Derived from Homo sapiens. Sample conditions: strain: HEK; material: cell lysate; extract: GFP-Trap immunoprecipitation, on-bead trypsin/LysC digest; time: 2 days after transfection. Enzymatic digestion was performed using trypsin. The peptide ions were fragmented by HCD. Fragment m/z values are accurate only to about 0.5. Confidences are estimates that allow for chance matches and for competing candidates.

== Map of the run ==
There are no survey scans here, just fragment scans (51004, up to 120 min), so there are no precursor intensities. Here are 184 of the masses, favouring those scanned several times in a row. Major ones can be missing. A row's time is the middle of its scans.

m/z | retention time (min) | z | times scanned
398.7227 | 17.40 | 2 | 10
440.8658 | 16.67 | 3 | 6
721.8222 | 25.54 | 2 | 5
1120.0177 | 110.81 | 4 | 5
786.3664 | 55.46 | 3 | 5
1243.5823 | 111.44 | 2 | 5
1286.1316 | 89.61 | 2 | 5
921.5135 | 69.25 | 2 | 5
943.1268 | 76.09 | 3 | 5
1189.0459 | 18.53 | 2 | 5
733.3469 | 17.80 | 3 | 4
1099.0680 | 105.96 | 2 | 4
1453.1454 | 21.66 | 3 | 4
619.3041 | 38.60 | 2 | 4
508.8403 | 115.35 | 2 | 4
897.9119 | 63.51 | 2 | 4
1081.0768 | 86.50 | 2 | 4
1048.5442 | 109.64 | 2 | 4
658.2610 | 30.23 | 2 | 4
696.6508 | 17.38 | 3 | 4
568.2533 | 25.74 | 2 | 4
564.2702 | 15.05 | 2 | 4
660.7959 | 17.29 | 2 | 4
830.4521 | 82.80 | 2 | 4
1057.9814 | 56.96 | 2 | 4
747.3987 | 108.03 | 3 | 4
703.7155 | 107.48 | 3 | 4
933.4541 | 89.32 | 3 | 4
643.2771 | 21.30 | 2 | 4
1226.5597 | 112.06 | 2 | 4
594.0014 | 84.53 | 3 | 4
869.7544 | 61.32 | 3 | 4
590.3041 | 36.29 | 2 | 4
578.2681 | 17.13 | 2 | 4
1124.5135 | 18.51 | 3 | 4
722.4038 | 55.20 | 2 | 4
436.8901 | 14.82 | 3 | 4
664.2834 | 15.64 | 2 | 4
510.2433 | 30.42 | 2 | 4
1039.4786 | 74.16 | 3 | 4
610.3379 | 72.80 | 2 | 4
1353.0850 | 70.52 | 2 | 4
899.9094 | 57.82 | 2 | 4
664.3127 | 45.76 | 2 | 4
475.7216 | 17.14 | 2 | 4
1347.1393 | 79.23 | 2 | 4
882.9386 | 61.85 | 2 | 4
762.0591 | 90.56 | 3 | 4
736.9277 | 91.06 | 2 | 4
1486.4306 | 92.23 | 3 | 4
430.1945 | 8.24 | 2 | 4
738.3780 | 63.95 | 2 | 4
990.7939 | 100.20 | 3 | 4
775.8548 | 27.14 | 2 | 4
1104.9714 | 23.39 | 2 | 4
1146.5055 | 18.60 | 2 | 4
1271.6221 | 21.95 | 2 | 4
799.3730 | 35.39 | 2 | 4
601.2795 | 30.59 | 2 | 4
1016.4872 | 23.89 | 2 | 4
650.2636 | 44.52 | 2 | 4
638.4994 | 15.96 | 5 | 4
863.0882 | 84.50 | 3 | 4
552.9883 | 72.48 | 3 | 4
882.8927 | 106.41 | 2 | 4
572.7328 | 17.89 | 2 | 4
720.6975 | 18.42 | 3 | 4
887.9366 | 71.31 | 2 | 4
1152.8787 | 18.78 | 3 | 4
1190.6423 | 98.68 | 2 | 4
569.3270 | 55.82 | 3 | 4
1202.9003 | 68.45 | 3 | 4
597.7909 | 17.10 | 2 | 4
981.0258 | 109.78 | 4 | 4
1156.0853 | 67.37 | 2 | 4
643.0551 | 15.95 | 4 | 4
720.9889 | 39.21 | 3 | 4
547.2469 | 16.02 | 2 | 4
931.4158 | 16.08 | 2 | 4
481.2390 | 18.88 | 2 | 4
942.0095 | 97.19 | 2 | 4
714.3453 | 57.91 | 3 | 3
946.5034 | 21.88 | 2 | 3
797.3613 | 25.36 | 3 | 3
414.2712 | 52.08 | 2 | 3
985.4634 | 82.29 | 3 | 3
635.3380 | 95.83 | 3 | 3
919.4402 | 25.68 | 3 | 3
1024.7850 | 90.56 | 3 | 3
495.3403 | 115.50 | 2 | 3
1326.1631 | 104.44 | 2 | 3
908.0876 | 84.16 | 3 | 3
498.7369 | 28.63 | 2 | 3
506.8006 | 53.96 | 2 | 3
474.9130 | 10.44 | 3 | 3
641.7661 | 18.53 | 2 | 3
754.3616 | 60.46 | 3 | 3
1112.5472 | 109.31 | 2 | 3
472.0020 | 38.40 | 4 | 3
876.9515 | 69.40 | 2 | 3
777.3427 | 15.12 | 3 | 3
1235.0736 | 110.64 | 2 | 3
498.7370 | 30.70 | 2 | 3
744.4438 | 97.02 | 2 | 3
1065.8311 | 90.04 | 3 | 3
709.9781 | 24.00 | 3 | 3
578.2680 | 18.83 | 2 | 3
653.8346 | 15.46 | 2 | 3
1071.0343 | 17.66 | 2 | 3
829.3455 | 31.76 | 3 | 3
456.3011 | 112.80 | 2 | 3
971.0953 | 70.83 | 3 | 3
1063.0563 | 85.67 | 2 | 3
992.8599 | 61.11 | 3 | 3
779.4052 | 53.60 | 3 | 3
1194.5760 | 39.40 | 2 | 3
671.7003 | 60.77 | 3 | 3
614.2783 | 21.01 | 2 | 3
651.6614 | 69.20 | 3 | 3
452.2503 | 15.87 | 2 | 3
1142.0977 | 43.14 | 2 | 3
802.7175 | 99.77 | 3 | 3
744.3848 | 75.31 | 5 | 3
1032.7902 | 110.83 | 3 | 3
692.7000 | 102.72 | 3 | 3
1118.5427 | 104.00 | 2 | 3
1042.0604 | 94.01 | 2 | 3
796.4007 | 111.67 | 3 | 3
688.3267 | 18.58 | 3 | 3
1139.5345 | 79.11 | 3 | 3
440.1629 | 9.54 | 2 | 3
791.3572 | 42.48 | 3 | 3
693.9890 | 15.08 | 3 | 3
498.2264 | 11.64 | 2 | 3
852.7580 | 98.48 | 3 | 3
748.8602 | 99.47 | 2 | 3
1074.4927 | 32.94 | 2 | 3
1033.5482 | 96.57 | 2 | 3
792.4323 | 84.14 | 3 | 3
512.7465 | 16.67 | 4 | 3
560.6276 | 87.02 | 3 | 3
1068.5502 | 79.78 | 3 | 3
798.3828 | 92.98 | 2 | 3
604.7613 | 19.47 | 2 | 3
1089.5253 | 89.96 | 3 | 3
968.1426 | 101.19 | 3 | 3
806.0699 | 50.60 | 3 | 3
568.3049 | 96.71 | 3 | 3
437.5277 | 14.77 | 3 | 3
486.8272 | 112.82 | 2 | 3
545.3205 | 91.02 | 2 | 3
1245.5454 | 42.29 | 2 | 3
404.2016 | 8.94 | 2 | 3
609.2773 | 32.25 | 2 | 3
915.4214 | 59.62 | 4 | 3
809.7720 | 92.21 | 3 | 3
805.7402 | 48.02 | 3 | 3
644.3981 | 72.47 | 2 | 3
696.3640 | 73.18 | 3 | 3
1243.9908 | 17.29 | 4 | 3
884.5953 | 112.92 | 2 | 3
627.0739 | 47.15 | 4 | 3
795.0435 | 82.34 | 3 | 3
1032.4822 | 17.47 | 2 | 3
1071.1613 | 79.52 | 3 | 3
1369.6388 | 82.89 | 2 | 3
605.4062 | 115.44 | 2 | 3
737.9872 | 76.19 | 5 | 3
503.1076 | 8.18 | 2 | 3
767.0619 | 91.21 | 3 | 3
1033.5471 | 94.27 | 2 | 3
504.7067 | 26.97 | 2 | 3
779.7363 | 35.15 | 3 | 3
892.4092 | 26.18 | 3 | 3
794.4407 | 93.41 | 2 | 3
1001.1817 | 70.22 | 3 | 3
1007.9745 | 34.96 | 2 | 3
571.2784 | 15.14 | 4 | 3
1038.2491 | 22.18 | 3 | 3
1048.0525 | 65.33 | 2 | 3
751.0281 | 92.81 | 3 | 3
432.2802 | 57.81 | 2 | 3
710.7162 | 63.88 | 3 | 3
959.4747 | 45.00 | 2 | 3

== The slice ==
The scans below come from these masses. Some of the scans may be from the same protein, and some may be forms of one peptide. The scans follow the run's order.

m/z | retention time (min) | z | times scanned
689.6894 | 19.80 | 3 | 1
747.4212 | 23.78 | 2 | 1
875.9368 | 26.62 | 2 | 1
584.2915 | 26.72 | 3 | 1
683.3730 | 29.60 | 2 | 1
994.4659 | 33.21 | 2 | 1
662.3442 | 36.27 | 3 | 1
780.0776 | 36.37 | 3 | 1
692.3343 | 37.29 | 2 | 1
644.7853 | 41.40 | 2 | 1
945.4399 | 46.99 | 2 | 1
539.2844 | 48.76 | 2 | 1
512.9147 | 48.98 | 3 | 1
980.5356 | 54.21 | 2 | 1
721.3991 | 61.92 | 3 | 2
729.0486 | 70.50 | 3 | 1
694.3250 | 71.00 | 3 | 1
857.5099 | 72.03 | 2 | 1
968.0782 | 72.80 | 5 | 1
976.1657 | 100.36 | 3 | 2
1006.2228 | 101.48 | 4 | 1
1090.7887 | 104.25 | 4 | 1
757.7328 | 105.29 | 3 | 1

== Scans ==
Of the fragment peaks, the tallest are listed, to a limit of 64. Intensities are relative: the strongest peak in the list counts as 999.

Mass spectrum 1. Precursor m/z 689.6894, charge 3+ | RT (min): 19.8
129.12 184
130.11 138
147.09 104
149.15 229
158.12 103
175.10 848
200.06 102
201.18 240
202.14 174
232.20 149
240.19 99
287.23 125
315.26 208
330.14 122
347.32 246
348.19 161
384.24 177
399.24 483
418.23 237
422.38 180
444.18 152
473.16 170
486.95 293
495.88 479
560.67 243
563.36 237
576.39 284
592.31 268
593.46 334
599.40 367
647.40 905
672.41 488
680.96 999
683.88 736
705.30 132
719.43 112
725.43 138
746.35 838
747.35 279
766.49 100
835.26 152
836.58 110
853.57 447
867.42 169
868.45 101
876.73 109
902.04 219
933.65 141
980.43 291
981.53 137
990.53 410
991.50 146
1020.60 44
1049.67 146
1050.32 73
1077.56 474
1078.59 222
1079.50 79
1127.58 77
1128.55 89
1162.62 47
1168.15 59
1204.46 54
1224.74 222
Putative peptide: RLEAEFPPHHSQSTFRK (99%)
Protein: Activated CDC42 kinase 1 (TNK2, Q07912)
Explained peaks:
mz,ion
147.09,y1
766.49,y6
853.57,y7
990.53,y8
495.88,y8²⁺
1127.58,y9
1224.74,y10
835.26,y14²⁺
399.24,b3
200.06,b3²⁺
599.40,b5
746.35,b6
422.38,b7²⁺
1077.56,b9
486.95,y8-H2O²⁺
129.12,a1 or y1-H2O
683.88,prec-H2O³⁺
747.35,b6+i
991.50,y8+i
1078.59,b9+i

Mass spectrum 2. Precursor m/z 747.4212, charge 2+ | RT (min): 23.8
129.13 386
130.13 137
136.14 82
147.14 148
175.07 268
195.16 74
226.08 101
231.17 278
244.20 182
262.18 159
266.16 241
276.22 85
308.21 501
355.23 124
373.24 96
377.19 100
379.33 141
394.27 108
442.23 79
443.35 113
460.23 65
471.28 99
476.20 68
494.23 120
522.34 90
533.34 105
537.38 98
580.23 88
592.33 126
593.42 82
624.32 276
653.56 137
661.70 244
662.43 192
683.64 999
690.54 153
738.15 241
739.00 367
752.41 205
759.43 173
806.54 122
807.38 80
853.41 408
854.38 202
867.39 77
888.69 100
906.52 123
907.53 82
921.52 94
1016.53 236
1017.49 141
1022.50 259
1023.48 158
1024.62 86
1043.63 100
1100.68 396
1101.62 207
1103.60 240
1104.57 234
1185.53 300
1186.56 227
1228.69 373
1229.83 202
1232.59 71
Putative peptide: KHQGHFLLGTLSR (99%)
Protein: Activated CDC42 kinase 1 (TNK2, Q07912)
Explained peaks:
mz,ion
175.07,y1
262.18,y2
476.20,y4
533.34,y5
759.43,y7
906.52,y8
1043.63,y9
522.34,y9²⁺
1100.68,y10
1228.69,y11
683.64,y12²⁺
266.16,b2
394.27,b3
1232.59,b11
244.20,y2-H2O
377.19,b3-NH3
907.53,y8+i
1229.83,y11+i

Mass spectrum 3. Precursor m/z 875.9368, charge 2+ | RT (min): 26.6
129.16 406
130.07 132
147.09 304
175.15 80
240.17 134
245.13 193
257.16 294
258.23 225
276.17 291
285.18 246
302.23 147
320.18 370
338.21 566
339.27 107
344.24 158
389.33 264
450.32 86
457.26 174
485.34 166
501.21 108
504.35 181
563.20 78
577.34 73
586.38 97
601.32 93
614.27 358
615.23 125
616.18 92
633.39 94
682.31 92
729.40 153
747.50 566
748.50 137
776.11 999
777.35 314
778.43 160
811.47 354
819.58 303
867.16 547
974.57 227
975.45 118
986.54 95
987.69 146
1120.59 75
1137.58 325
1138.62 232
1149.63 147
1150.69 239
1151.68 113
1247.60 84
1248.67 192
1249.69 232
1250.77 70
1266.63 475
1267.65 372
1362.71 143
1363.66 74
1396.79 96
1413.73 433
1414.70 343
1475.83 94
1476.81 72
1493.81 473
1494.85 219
Putative peptide: LSHFEYVKNEDLEK (99%)
Protein: Activated CDC42 kinase 1 (TNK2, Q07912)
Explained peaks:
mz,ion
147.09,y1
276.17,y2
389.33,y3
504.35,y4
633.39,y5
747.50,y6
974.57,y8
1137.58,y9
1266.63,y10
1413.73,y11
776.11,y12²⁺
819.58,y13²⁺
338.21,b3
485.34,b4
614.27,b5
1247.60,b10
1362.71,b11
1475.83,b12
129.16,y1-H2O
1120.59,y9-NH3
1248.67,y10-H2O
1249.69,y10-NH3
320.18,b3-H2O
986.54,b8-H2O
457.26,a4
586.38,a5
729.40,y6-H2O or b12-H2O²⁺
867.16,prec-H2O²⁺
615.23,b5+i
748.50,y6+i
975.45,y8+i
1138.62,y9+i
1250.77,y10-NH3+i
1267.65,y10+i
1363.66,b11+i
1414.70,y11+i
1476.81,b12+i

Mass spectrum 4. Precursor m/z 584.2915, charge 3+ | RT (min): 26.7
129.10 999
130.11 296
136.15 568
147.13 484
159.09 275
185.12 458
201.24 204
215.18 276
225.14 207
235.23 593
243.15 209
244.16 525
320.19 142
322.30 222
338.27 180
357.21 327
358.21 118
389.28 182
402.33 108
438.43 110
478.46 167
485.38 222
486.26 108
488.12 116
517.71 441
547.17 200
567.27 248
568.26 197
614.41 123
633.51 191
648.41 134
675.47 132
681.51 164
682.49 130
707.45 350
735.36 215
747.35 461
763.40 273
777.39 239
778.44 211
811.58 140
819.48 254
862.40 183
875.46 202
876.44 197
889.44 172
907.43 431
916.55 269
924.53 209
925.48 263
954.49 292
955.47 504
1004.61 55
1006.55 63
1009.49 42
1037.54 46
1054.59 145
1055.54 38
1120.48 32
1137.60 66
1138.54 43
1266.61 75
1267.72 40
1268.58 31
Same neutral mass as scan 3, in a different charge state and at about the same time. The peaks in common include scan 3's b5, y1, y3, y5, y6, y9, y10 and y13²⁺.
Putative peptide: LSHFEYVKNEDLEK (99%)
Protein: Activated CDC42 kinase 1 (TNK2, Q07912)
Explained peaks:
mz,ion
147.13,y1
389.28,y3
633.51,y5
747.35,y6
875.46,y7
438.43,y7²⁺
488.12,y8²⁺
1137.60,y9
1266.61,y10
707.45,y11²⁺
517.71,y12³⁺
819.48,y13²⁺
201.24,b2
338.27,b3
485.38,b4
243.15,b4²⁺
614.41,b5
777.39,b6
1004.61,b8
129.10,y1-H2O
1120.48,y9-NH3
320.19,b3-H2O
136.15,imm Y
1138.54,y9+i
1267.72,y10+i

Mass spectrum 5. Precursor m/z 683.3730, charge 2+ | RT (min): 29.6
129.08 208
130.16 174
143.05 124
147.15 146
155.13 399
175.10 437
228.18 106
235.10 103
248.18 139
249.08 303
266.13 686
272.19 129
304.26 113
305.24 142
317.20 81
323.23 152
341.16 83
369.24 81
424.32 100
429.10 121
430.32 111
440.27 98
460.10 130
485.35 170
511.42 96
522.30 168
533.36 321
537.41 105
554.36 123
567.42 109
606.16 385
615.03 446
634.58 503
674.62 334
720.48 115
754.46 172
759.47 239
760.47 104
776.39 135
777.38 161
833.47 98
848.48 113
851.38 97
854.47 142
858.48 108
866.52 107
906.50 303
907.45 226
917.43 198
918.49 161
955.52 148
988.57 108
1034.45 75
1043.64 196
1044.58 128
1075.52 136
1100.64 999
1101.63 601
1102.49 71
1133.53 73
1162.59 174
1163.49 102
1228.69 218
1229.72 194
Against scan 2, the neutral mass is about 128.10 Da lighter. The peaks in common include scan 2's y1, y5, y7, y8, y9, y9²⁺, y10 and y11. Moved by the same mass: that scan's b3 to 266.13 (b2 here).
Putative peptide: HQGHFLLGTLSR (99%)
Protein: Activated CDC42 kinase 1 (TNK2, Q07912)
Explained peaks:
mz,ion
175.10,y1
533.36,y5
759.47,y7
906.50,y8
1043.64,y9
522.30,y9²⁺
1100.64,y10
1228.69,y11
615.03,y11²⁺
266.13,b2
323.23,b3
460.10,b4
720.48,b6
833.47,b7
248.18,b2-H2O
249.08,b2-NH3
674.62,prec-H2O²⁺
760.47,y7+i
907.45,y8+i
1044.58,y9+i
1101.63,y10+i
1229.72,y11+i

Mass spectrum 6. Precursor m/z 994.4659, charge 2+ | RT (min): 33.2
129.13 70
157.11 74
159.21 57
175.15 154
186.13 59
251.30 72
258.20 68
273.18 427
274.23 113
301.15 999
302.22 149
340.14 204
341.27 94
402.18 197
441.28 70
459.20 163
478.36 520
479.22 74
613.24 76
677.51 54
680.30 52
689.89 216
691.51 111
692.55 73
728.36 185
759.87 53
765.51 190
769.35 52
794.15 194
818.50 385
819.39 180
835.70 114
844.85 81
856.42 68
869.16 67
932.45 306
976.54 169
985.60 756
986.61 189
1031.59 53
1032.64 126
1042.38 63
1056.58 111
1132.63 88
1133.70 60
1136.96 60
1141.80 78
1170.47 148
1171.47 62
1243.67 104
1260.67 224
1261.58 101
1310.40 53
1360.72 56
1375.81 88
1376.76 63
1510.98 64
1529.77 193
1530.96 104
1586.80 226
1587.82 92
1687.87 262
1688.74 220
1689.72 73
Putative peptide: HYTGPGDQTVNPQN(+0.98)GFVR (98%)
Protein: Probable ATP-dependent RNA helicase DDX20 (DDX20, Q9UHI6)
Explained peaks:
mz,ion
175.15,y1
274.23,y2
478.36,y4
818.50,y7
932.45,y8
1031.59,y9
1132.63,y10
1260.67,y11
1375.81,y12
1529.77,y14
765.51,y14²⁺
1586.80,y15
794.15,y15²⁺
1687.87,y16
844.85,y16²⁺
301.15,b2
402.18,b3
459.20,b4
613.24,b6
728.36,b7
856.42,b8
1056.58,b10
1170.47,b11
157.11,y1-H2O
1243.67,y11-NH3
441.28,b4-H2O
273.18,a2
985.60,prec-H2O²⁺
479.22,y4+i
819.39,y7+i
1133.70,y10+i
1171.47,b11+i
1261.58,y11+i
1376.76,y12+i
1530.96,y14+i
1587.82,y15+i
1688.74,y16+i

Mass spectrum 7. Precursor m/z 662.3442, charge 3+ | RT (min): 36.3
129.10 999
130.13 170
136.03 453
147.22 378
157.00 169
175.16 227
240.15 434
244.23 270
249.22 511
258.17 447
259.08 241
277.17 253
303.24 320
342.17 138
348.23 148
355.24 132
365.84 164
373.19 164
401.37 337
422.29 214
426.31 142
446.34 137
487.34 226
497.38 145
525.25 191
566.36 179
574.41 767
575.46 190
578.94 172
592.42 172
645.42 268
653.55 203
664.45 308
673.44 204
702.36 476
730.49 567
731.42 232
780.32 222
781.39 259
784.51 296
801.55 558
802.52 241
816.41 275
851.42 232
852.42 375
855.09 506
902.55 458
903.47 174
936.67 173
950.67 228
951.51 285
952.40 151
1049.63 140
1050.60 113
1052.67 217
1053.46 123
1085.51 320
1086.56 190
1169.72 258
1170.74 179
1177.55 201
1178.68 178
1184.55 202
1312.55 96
Putative peptide: LYAAMHEPDGVAGVSAIRK (99%)
Protein: Serine/threonine-protein kinase ATR (ATR, Q13535)
Explained peaks:
mz,ion
147.22,y1
303.24,y2
487.34,y4
244.23,y4²⁺
574.41,y5
673.44,y6
730.49,y7
365.84,y7²⁺
801.55,y8
401.37,y8²⁺
1169.72,y12
855.09,y17²⁺
936.67,y18²⁺
277.17,b2
348.23,b3
816.41,b7
1085.51,b10
1184.55,b11
1312.55,b13
129.10,y1-H2O
249.22,a2
136.03,imm Y
575.46,y5+i
731.42,y7+i
802.52,y8+i
1086.56,b10+i
1170.74,y12+i

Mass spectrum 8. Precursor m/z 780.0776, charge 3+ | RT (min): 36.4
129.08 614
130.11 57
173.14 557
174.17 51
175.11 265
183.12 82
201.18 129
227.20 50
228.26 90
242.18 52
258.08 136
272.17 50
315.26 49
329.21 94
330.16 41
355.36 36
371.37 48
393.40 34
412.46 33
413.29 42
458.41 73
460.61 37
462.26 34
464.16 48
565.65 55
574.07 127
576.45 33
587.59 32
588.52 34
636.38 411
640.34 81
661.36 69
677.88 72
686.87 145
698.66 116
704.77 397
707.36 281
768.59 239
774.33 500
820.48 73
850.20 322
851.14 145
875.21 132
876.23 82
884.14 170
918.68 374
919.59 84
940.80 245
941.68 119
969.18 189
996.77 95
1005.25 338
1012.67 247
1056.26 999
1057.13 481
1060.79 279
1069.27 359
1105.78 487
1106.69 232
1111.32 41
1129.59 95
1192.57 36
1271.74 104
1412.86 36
Putative peptide: KVSSTHYYLLPERPSYLER (99%)
Protein: Activated CDC42 kinase 1 (TNK2, Q07912)
Explained peaks:
mz,ion
175.11,y1
574.07,y9²⁺
686.87,y11²⁺
458.41,y11³⁺
768.59,y12²⁺
850.20,y13²⁺
918.68,y14²⁺
969.18,y15²⁺
1012.67,y16²⁺
1056.26,y17²⁺
704.77,y17³⁺
1105.78,y18²⁺
228.26,b2
315.26,b3
640.34,b6
1192.57,b10
1129.59,y9-NH3
677.88,y11-H2O²⁺
1271.74,b11-H2O
636.38,b11-H2O²⁺
774.33,prec-H2O³⁺

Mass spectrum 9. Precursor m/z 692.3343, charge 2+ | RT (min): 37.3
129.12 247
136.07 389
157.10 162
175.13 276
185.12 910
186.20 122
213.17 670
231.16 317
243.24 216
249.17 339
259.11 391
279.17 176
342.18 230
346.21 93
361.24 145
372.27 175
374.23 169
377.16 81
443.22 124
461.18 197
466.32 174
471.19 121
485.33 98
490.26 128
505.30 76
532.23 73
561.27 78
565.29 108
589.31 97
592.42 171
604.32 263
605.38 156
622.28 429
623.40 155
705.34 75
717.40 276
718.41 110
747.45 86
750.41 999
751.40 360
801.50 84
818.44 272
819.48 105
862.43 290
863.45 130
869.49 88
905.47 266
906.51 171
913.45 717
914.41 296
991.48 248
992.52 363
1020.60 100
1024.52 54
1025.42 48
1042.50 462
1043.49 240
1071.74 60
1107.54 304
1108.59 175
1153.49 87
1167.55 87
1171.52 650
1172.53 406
Putative peptide: VLEEYGAGVCSTR (90%)
Protein: Serine palmitoyltransferase 2 (SPTLC2, O15270)
Explained peaks:
mz,ion
175.13,y1
466.32,y4
565.29,y5
622.28,y6
750.41,y8
913.45,y9
1042.50,y10
1171.52,y11
213.17,b2
342.18,b3
471.19,b4
157.10,y1-H2O
259.11,y2-NH3
346.21,y3-NH3
604.32,y6-H2O
1024.52,y10-H2O
1153.49,y11-H2O
185.12,a2
443.22,a4
136.07,imm Y
623.40,y6+i
751.40,y8+i
914.41,y9+i
1043.49,y10+i
1172.53,y11+i

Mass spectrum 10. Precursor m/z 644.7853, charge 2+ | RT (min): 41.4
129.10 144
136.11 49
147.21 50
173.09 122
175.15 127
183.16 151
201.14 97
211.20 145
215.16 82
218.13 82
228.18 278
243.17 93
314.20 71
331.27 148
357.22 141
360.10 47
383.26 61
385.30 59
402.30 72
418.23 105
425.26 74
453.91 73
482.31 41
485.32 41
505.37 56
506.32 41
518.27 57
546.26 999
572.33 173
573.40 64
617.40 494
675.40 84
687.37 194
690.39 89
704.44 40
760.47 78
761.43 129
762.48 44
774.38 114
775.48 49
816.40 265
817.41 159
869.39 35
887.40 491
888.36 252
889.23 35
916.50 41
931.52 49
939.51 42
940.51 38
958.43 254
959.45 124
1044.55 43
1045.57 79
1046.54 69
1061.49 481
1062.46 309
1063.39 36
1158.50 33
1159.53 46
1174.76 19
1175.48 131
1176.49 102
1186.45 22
Putative peptide: LNCAAEDFYSR (90%)
Protein: Protein zwilch homolog (ZWILCH, Q9H900)
Explained peaks:
mz,ion
175.15,y1
425.26,y3
572.33,y4
687.37,y5
816.40,y6
887.40,y7
958.43,y8
1061.49,y9
1175.48,y10
228.18,b2
331.27,b3
402.30,b4
869.39,y7-H2O
1158.50,y10-NH3
211.20,b2-NH3
314.20,b3-NH3
385.30,b4-NH3
136.11,imm Y
573.40,y4+i
817.41,y6+i
888.36,y7+i
959.45,y8+i
1062.46,y9+i
1176.49,y10+i

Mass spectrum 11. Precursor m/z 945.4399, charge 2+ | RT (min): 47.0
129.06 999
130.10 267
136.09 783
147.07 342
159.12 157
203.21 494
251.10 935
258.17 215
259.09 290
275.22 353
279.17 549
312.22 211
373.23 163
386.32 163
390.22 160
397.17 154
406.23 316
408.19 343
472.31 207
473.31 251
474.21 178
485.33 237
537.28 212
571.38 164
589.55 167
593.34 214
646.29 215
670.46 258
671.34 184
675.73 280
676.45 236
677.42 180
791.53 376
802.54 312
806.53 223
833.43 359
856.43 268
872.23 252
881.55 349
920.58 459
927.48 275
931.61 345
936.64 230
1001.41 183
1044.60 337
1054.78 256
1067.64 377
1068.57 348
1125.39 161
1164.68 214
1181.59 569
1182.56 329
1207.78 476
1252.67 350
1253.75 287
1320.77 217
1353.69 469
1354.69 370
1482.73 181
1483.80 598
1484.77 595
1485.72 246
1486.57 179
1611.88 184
Putative peptide: FMEETANFESNAIMKK (99%)
Protein: Serine/threonine-protein kinase ATR (ATR, Q13535)
Explained peaks:
mz,ion
147.07,y1
275.22,y2
406.23,y3
791.53,y7
920.58,y8
1067.64,y9
1181.59,y10
1252.67,y11
1353.69,y12
1482.73,y13
1611.88,y14
806.53,y14²⁺
279.17,b2
408.19,b3
537.28,b4
129.06,y1-H2O
258.17,y2-NH3
1164.68,y10-NH3
390.22,b3-H2O
251.10,a2
936.64,prec-H2O²⁺
1182.56,y10+i
1253.75,y11+i
1354.69,y12+i

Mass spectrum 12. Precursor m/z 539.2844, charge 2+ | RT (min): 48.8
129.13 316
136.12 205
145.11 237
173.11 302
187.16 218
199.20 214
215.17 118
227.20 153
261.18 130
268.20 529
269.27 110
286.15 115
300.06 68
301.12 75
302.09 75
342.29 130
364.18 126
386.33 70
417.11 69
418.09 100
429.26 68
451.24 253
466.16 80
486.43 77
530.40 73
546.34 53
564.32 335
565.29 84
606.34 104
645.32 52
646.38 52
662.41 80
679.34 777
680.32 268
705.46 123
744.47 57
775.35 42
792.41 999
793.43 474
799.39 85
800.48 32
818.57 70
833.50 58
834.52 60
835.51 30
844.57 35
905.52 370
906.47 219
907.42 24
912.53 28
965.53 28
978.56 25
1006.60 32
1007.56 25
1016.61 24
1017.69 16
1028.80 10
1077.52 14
Putative peptide: ATILDLSCNK (90%)
Protein: Leucine-rich repeat-containing protein 59 (LRRC59, Q96AG4)
Explained peaks:
mz,ion
261.18,y2
364.18,y3
451.24,y4
564.32,y5
679.34,y6
792.41,y7
905.52,y8
1006.60,y9
173.11,b2
286.15,b3
129.13,y1-H2O
546.34,y5-H2O
775.35,y7-NH3
268.20,b3-H2O
799.39,b8-H2O
145.11,a2
530.40,prec-H2O²⁺
565.29,y5+i
680.32,y6+i
793.43,y7+i
800.48,b8-H2O+i
906.47,y8+i
1007.56,y9+i

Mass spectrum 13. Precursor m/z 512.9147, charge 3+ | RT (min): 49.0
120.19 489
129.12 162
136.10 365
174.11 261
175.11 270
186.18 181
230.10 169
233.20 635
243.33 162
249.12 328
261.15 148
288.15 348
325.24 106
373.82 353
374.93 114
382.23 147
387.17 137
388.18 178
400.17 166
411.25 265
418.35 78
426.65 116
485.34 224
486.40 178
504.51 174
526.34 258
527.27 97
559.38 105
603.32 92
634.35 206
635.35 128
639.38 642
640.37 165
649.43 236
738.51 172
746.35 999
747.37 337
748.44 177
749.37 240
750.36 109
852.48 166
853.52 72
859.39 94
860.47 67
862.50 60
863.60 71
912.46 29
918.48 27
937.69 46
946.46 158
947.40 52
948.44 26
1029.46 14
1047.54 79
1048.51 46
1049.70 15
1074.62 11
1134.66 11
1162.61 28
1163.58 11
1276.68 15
Putative peptide: FLNDTSLPHSCFR (90%)
Protein: Unconventional myosin-Ib (MYO1B, O43795)
Explained peaks:
mz,ion
175.11,y1
649.43,y5
325.24,y5²⁺
746.35,y6
373.82,y6²⁺
859.39,y7
946.46,y8
1047.54,y9
1162.61,y10
1276.68,y11
261.15,b2
387.17,b7-H2O²⁺
504.51,b9-H2O²⁺
233.20,a2
120.19,imm F
747.37,y6+i
860.47,y7+i
947.40,y8+i
1048.51,y9+i
1163.58,y10+i

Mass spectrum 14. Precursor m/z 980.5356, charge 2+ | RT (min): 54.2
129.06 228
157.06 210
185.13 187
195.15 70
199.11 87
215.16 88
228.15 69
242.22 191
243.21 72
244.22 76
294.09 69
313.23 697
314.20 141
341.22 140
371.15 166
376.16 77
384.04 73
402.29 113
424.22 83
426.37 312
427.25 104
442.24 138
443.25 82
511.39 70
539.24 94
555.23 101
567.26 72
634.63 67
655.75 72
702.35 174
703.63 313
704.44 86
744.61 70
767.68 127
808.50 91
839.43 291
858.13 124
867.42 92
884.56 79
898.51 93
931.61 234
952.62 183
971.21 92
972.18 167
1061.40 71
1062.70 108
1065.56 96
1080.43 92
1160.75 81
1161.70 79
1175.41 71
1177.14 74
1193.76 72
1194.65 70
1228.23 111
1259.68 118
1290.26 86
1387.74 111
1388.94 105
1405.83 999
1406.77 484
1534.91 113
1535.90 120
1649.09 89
Putative peptide: AIQLEPDQIIHYHGVVK (99%)
Protein: Serine/threonine-protein kinase ATR (ATR, Q13535)
Explained peaks:
mz,ion
402.29,y4
539.24,y5
702.35,y6
839.43,y7
952.62,y8
1065.56,y9
1193.76,y10
1405.83,y12
703.63,y12²⁺
1534.91,y13
185.13,b2
313.23,b3
426.37,b4
555.23,b5
808.50,b14²⁺
858.13,b15²⁺
129.06,y1-H2O
228.15,y2-H2O
1387.74,y12-H2O
157.06,a2
427.25,b4+i
1388.94,y12-H2O+i
1406.77,y12+i
1535.90,y13+i

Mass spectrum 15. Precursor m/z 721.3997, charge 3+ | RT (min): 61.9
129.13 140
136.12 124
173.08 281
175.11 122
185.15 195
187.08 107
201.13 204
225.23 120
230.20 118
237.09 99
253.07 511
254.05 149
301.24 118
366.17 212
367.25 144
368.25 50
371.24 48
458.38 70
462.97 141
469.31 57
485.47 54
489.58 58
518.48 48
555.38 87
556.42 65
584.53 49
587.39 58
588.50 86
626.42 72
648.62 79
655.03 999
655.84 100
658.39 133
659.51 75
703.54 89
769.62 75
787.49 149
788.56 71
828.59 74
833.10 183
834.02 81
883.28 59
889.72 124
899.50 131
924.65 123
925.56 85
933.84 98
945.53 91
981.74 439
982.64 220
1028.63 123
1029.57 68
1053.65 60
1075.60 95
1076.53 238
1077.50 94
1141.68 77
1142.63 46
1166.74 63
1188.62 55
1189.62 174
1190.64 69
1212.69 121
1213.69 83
Putative peptide: AEPSLKEQILEHESLGLLR (99%)
Protein: Serine/threonine-protein kinase ATR (ATR, Q13535)
Explained peaks:
mz,ion
175.11,y1
458.38,y4
658.39,y6
787.49,y7
462.97,y8²⁺
1053.65,y9
1166.74,y10
833.10,y14²⁺
889.72,y15²⁺
981.74,y17²⁺
655.03,y17³⁺
201.13,b2
626.42,b6
555.38,b10²⁺
518.48,y9-H2O²⁺
173.08,a2
924.65,y8 or y16-NH3²⁺
659.51,y6+i
788.56,y7+i

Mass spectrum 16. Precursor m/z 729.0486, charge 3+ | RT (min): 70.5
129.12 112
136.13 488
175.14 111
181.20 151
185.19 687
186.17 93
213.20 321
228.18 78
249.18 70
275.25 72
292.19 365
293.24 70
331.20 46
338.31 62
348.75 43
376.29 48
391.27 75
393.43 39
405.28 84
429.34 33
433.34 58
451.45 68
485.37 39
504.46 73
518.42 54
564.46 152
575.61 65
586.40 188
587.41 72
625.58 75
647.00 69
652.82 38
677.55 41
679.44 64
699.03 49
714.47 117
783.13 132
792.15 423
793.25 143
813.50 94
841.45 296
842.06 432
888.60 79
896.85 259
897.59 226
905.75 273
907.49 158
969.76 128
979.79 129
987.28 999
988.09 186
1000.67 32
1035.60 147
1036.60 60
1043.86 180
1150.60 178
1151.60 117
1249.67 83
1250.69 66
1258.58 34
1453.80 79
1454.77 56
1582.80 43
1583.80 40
Putative peptide: VLYQVEGFVDKNNDLLYR (99%)
Protein: Unconventional myosin-Ib (MYO1B, O43795)
Explained peaks:
mz,ion
175.14,y1
338.31,y2
564.46,y4
679.44,y5
907.49,y7
1249.67,y10
625.58,y10²⁺
699.03,y11²⁺
1453.80,y12
485.37,y12³⁺
1582.80,y13
792.15,y13²⁺
841.45,y14²⁺
905.75,y15²⁺
987.28,y16²⁺
1043.86,y17²⁺
213.20,b2
376.29,b3
504.46,b4
433.34,y3-H2O
783.13,y13-H2O²⁺
586.40,b5-NH3
714.47,b6-H2O
185.19,a2
1035.60,y8 or b9
1150.60,y9 or b10
136.13,imm Y
587.41,b5-NH3+i
1250.69,y10+i
1454.77,y12+i
1583.80,y13+i

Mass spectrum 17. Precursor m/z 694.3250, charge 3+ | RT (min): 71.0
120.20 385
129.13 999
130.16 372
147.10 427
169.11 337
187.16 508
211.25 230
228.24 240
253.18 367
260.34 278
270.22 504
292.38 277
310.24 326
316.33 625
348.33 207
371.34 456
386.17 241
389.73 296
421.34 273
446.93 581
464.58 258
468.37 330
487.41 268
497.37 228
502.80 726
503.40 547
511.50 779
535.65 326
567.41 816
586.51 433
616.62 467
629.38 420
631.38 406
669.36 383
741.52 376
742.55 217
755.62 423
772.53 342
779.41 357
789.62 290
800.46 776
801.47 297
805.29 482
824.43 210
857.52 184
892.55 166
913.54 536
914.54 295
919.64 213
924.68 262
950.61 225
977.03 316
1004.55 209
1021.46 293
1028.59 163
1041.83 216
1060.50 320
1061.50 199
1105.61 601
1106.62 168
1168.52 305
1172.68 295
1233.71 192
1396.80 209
Putative peptide: HEHVQFNEFLMMDIYK (99%)
Protein: Ubiquitin carboxyl-terminal hydrolase 30 (USP30, Q70CQ3)
Explained peaks:
mz,ion
147.10,y1
310.24,y2
669.36,y5
800.46,y6
913.54,y7
1060.50,y8
503.40,b4
631.38,b5
316.33,b5²⁺
389.73,b6²⁺
892.55,b7
446.93,b7²⁺
1021.46,b8
511.50,b8²⁺
1168.52,b9
772.53,b12²⁺
129.13,y1-H2O
386.17,b3-H2O
120.20,imm F
801.47,y6+i
914.54,y7+i
1061.50,y8+i

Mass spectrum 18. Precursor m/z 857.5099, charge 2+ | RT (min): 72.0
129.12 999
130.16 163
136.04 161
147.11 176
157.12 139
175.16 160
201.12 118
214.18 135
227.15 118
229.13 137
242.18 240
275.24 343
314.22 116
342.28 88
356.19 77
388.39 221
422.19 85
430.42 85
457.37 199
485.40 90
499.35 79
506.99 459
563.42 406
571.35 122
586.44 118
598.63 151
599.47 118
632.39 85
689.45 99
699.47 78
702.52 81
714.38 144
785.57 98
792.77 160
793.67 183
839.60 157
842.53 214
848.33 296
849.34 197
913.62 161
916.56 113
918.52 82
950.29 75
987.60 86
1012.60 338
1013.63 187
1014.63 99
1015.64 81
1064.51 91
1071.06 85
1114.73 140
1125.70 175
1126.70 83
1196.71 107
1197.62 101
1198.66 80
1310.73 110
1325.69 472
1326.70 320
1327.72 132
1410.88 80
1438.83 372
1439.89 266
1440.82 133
Putative peptide: unassigned

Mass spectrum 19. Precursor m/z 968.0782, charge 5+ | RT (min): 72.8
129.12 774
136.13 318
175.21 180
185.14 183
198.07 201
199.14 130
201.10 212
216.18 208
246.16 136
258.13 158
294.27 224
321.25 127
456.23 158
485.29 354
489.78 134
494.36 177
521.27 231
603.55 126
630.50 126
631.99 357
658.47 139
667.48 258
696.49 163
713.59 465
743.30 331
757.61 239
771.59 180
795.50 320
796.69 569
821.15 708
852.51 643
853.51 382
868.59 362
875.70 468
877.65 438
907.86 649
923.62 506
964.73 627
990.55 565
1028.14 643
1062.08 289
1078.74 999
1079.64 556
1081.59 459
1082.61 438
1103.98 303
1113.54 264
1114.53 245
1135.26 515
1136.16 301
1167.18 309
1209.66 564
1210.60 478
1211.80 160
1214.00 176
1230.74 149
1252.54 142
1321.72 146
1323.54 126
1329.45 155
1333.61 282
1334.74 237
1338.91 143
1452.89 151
Putative peptide: unidentified

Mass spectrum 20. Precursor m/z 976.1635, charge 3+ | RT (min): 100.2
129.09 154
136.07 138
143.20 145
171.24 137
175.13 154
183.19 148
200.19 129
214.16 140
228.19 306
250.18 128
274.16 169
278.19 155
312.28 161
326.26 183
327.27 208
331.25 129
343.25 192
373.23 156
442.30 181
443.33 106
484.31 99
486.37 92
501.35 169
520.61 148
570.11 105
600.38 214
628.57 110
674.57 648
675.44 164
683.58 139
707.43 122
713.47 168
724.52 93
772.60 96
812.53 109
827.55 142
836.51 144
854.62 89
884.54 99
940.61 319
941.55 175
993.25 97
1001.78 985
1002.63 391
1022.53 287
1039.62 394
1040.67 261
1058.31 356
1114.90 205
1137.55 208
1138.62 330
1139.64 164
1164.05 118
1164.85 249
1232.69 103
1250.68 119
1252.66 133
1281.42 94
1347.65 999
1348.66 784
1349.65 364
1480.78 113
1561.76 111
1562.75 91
Putative peptide: GIDAEKVNLVVNLDVPLDWETYMHR (99%)
Protein: Probable ATP-dependent RNA helicase DDX20 (DDX20, Q9UHI6)
Explained peaks:
mz,ion
175.13,y1
312.28,y2
443.33,y3
707.43,y5
836.51,y6
1022.53,y7
1137.55,y8
1250.68,y9
1347.65,y10
1561.76,y12
171.24,b2
486.37,b5
713.47,b7
827.55,b8
940.61,b9
1039.62,b10
520.61,b10²⁺
1138.62,b11
570.11,b11²⁺
1252.66,b12
683.58,b13²⁺
1480.78,b14
1232.69,y9-H2O
772.60,y12-H2O²⁺
143.20,a2
674.57,y10²⁺ or b13-H2O²⁺
136.07,imm Y
941.55,b9+i
1040.67,b10+i
1139.64,b11+i
1348.66,y10+i
1562.75,y12+i

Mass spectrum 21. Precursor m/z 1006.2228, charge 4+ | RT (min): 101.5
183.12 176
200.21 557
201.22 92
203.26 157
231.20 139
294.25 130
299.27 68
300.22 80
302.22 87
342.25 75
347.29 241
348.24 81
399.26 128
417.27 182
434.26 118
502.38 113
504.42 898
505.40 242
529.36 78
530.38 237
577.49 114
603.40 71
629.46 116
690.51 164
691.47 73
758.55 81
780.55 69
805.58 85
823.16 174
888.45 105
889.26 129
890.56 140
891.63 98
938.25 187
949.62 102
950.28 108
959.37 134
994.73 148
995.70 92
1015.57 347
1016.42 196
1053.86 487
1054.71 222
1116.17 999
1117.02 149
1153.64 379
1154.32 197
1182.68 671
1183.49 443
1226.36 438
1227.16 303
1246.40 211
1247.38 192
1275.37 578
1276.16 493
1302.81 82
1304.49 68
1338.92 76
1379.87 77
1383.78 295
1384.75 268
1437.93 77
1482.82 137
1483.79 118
Putative peptide: AQFMSLWDGLDTDHSCQVIVMGATNRPQDLDSAIMR (90%)
Protein: Outer mitochondrial transmembrane helix translocase (ATAD1, Q8NBU5)
Explained peaks:
mz,ion
577.49,y5
805.58,y7
823.16,y15²⁺
888.45,y16²⁺
938.25,y17²⁺
994.73,y18²⁺
1379.87,y25²⁺
1015.57,y28³⁺
1053.86,y29³⁺
1153.64,y31³⁺
1182.68,y32³⁺
1226.36,y33³⁺
1275.37,y34³⁺
200.21,b2
347.29,b3
1304.49,b24²⁺
183.12,b2-NH3

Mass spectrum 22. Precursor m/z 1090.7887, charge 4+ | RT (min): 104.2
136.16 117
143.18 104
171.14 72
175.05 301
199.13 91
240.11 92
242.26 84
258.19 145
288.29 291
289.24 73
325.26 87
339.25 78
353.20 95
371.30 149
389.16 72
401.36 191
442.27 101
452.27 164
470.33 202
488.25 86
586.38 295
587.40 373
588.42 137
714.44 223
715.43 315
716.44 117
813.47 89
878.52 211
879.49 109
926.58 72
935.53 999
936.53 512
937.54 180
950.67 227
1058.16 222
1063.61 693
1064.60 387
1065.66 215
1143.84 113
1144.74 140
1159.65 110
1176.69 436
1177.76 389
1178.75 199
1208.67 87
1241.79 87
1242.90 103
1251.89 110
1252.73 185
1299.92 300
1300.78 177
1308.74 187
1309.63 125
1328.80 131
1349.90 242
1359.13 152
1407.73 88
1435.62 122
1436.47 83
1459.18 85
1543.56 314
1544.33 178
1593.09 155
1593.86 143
Putative peptide: GLSLVLSEGSLRDGEEKEPPMEEDVGDTDVLQGYQWLLR (99%)
Protein: Integrator complex subunit 1 (INTS1, Q8N201)
Explained peaks:
mz,ion
175.05,y1
288.29,y2
401.36,y3
587.40,y4
715.43,y5
878.52,y6
935.53,y7
1063.61,y8
1176.69,y9
171.14,b2
258.19,b3
371.30,b4
470.33,b5
950.67,b18²⁺
1299.92,b24²⁺
1543.56,b29²⁺
1593.09,b30²⁺
1159.65,y9-NH3
240.11,b3-H2O
353.20,b4-H2O
452.27,b5-H2O
926.58,b10-NH3
143.18,a2
136.16,imm Y
588.42,y4+i
716.44,y5+i
879.49,y6+i
936.53,y7+i
1064.60,y8+i

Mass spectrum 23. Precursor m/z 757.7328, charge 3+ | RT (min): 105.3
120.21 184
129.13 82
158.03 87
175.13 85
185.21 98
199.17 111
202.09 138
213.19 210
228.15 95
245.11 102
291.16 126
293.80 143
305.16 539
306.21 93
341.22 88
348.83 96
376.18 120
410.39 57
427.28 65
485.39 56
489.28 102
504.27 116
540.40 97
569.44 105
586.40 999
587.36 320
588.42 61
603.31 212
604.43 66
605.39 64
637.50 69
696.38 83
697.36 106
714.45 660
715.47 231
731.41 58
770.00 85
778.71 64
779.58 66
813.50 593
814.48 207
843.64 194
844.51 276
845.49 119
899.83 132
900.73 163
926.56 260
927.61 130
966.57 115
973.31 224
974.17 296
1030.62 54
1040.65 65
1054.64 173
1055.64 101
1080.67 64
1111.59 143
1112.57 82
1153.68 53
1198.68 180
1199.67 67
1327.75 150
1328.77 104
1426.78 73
Putative peptide: FVELNELLLDKNQEPQWR (98%)
Protein: Anion exchange protein 2 (SLC4A2, P04920)
Explained peaks:
mz,ion
175.13,y1
586.40,y4
293.80,y4²⁺
1426.78,y11
376.18,b3
603.31,b5
569.44,y4-NH3
697.36,y5-H2O
489.28,y3 or b4
843.64,y6 or b14²⁺
120.21,imm F
587.36,y4+i
604.43,b5+i

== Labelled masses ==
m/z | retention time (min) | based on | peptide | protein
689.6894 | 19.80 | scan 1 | RLEAEFPPHHSQSTFRK | TNK2
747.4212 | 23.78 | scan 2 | KHQGHFLLGTLSR | TNK2
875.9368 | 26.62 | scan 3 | LSHFEYVKNEDLEK | TNK2
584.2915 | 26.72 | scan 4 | LSHFEYVKNEDLEK | TNK2
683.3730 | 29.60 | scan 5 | HQGHFLLGTLSR | TNK2
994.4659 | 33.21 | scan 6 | HYTGPGDQTVNPQN(+0.98)GFVR | DDX20
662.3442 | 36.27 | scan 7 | LYAAMHEPDGVAGVSAIRK | ATR
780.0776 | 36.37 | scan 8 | KVSSTHYYLLPERPSYLER | TNK2
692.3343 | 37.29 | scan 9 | VLEEYGAGVCSTR | SPTLC2
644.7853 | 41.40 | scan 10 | LNCAAEDFYSR | ZWILCH
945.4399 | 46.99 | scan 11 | FMEETANFESNAIMKK | ATR
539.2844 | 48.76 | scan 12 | ATILDLSCNK | LRRC59
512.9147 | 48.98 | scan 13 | FLNDTSLPHSCFR | MYO1B
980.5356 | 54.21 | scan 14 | AIQLEPDQIIHYHGVVK | ATR
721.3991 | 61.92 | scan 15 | AEPSLKEQILEHESLGLLR | ATR
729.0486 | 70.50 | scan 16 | VLYQVEGFVDKNNDLLYR | MYO1B
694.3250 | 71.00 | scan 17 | HEHVQFNEFLMMDIYK | USP30
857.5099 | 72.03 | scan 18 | unlabelled | -
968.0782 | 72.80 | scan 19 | unlabelled | -
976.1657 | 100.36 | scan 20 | GIDAEKVNLVVNLDVPLDWETYMHR | DDX20
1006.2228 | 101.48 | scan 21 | AQFMSLWDGLDTDHSCQVIVMGATNRPQDLDSAIMR | ATAD1
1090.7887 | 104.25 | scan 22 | GLSLVLSEGSLRDGEEKEPPMEEDVGDTDVLQGYQWLLR | INTS1
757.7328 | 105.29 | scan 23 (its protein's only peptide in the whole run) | FVELNELLLDKNQEPQWR | SLC4A2 (rests on one peptide)

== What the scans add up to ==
- Scans 1, 2, 3, 4, 5 and 8: 5 peptides of Activated CDC42 kinase 1 (TNK2, Q07912). These scans cover residues 35-48, 84-100, 219-231 and 853-871 of its 1038 residues.
- Scans 6 and 20: 2 peptides of Probable ATP-dependent RNA helicase DDX20 (DDX20, Q9UHI6). These scans cover residues 372-396 and 615-632 of its 824 residues.
- Scans 7, 11, 14 and 15: 4 peptides of Serine/threonine-protein kinase ATR (ATR, Q13535). These scans cover residues 1679-1716, 1725-1741 and 2009-2024 of its 2644 residues.
- Scans 13 and 16: 2 peptides of Unconventional myosin-Ib (MYO1B, O43795). These scans cover residues 499-511 and 519-536 of its 1136 residues.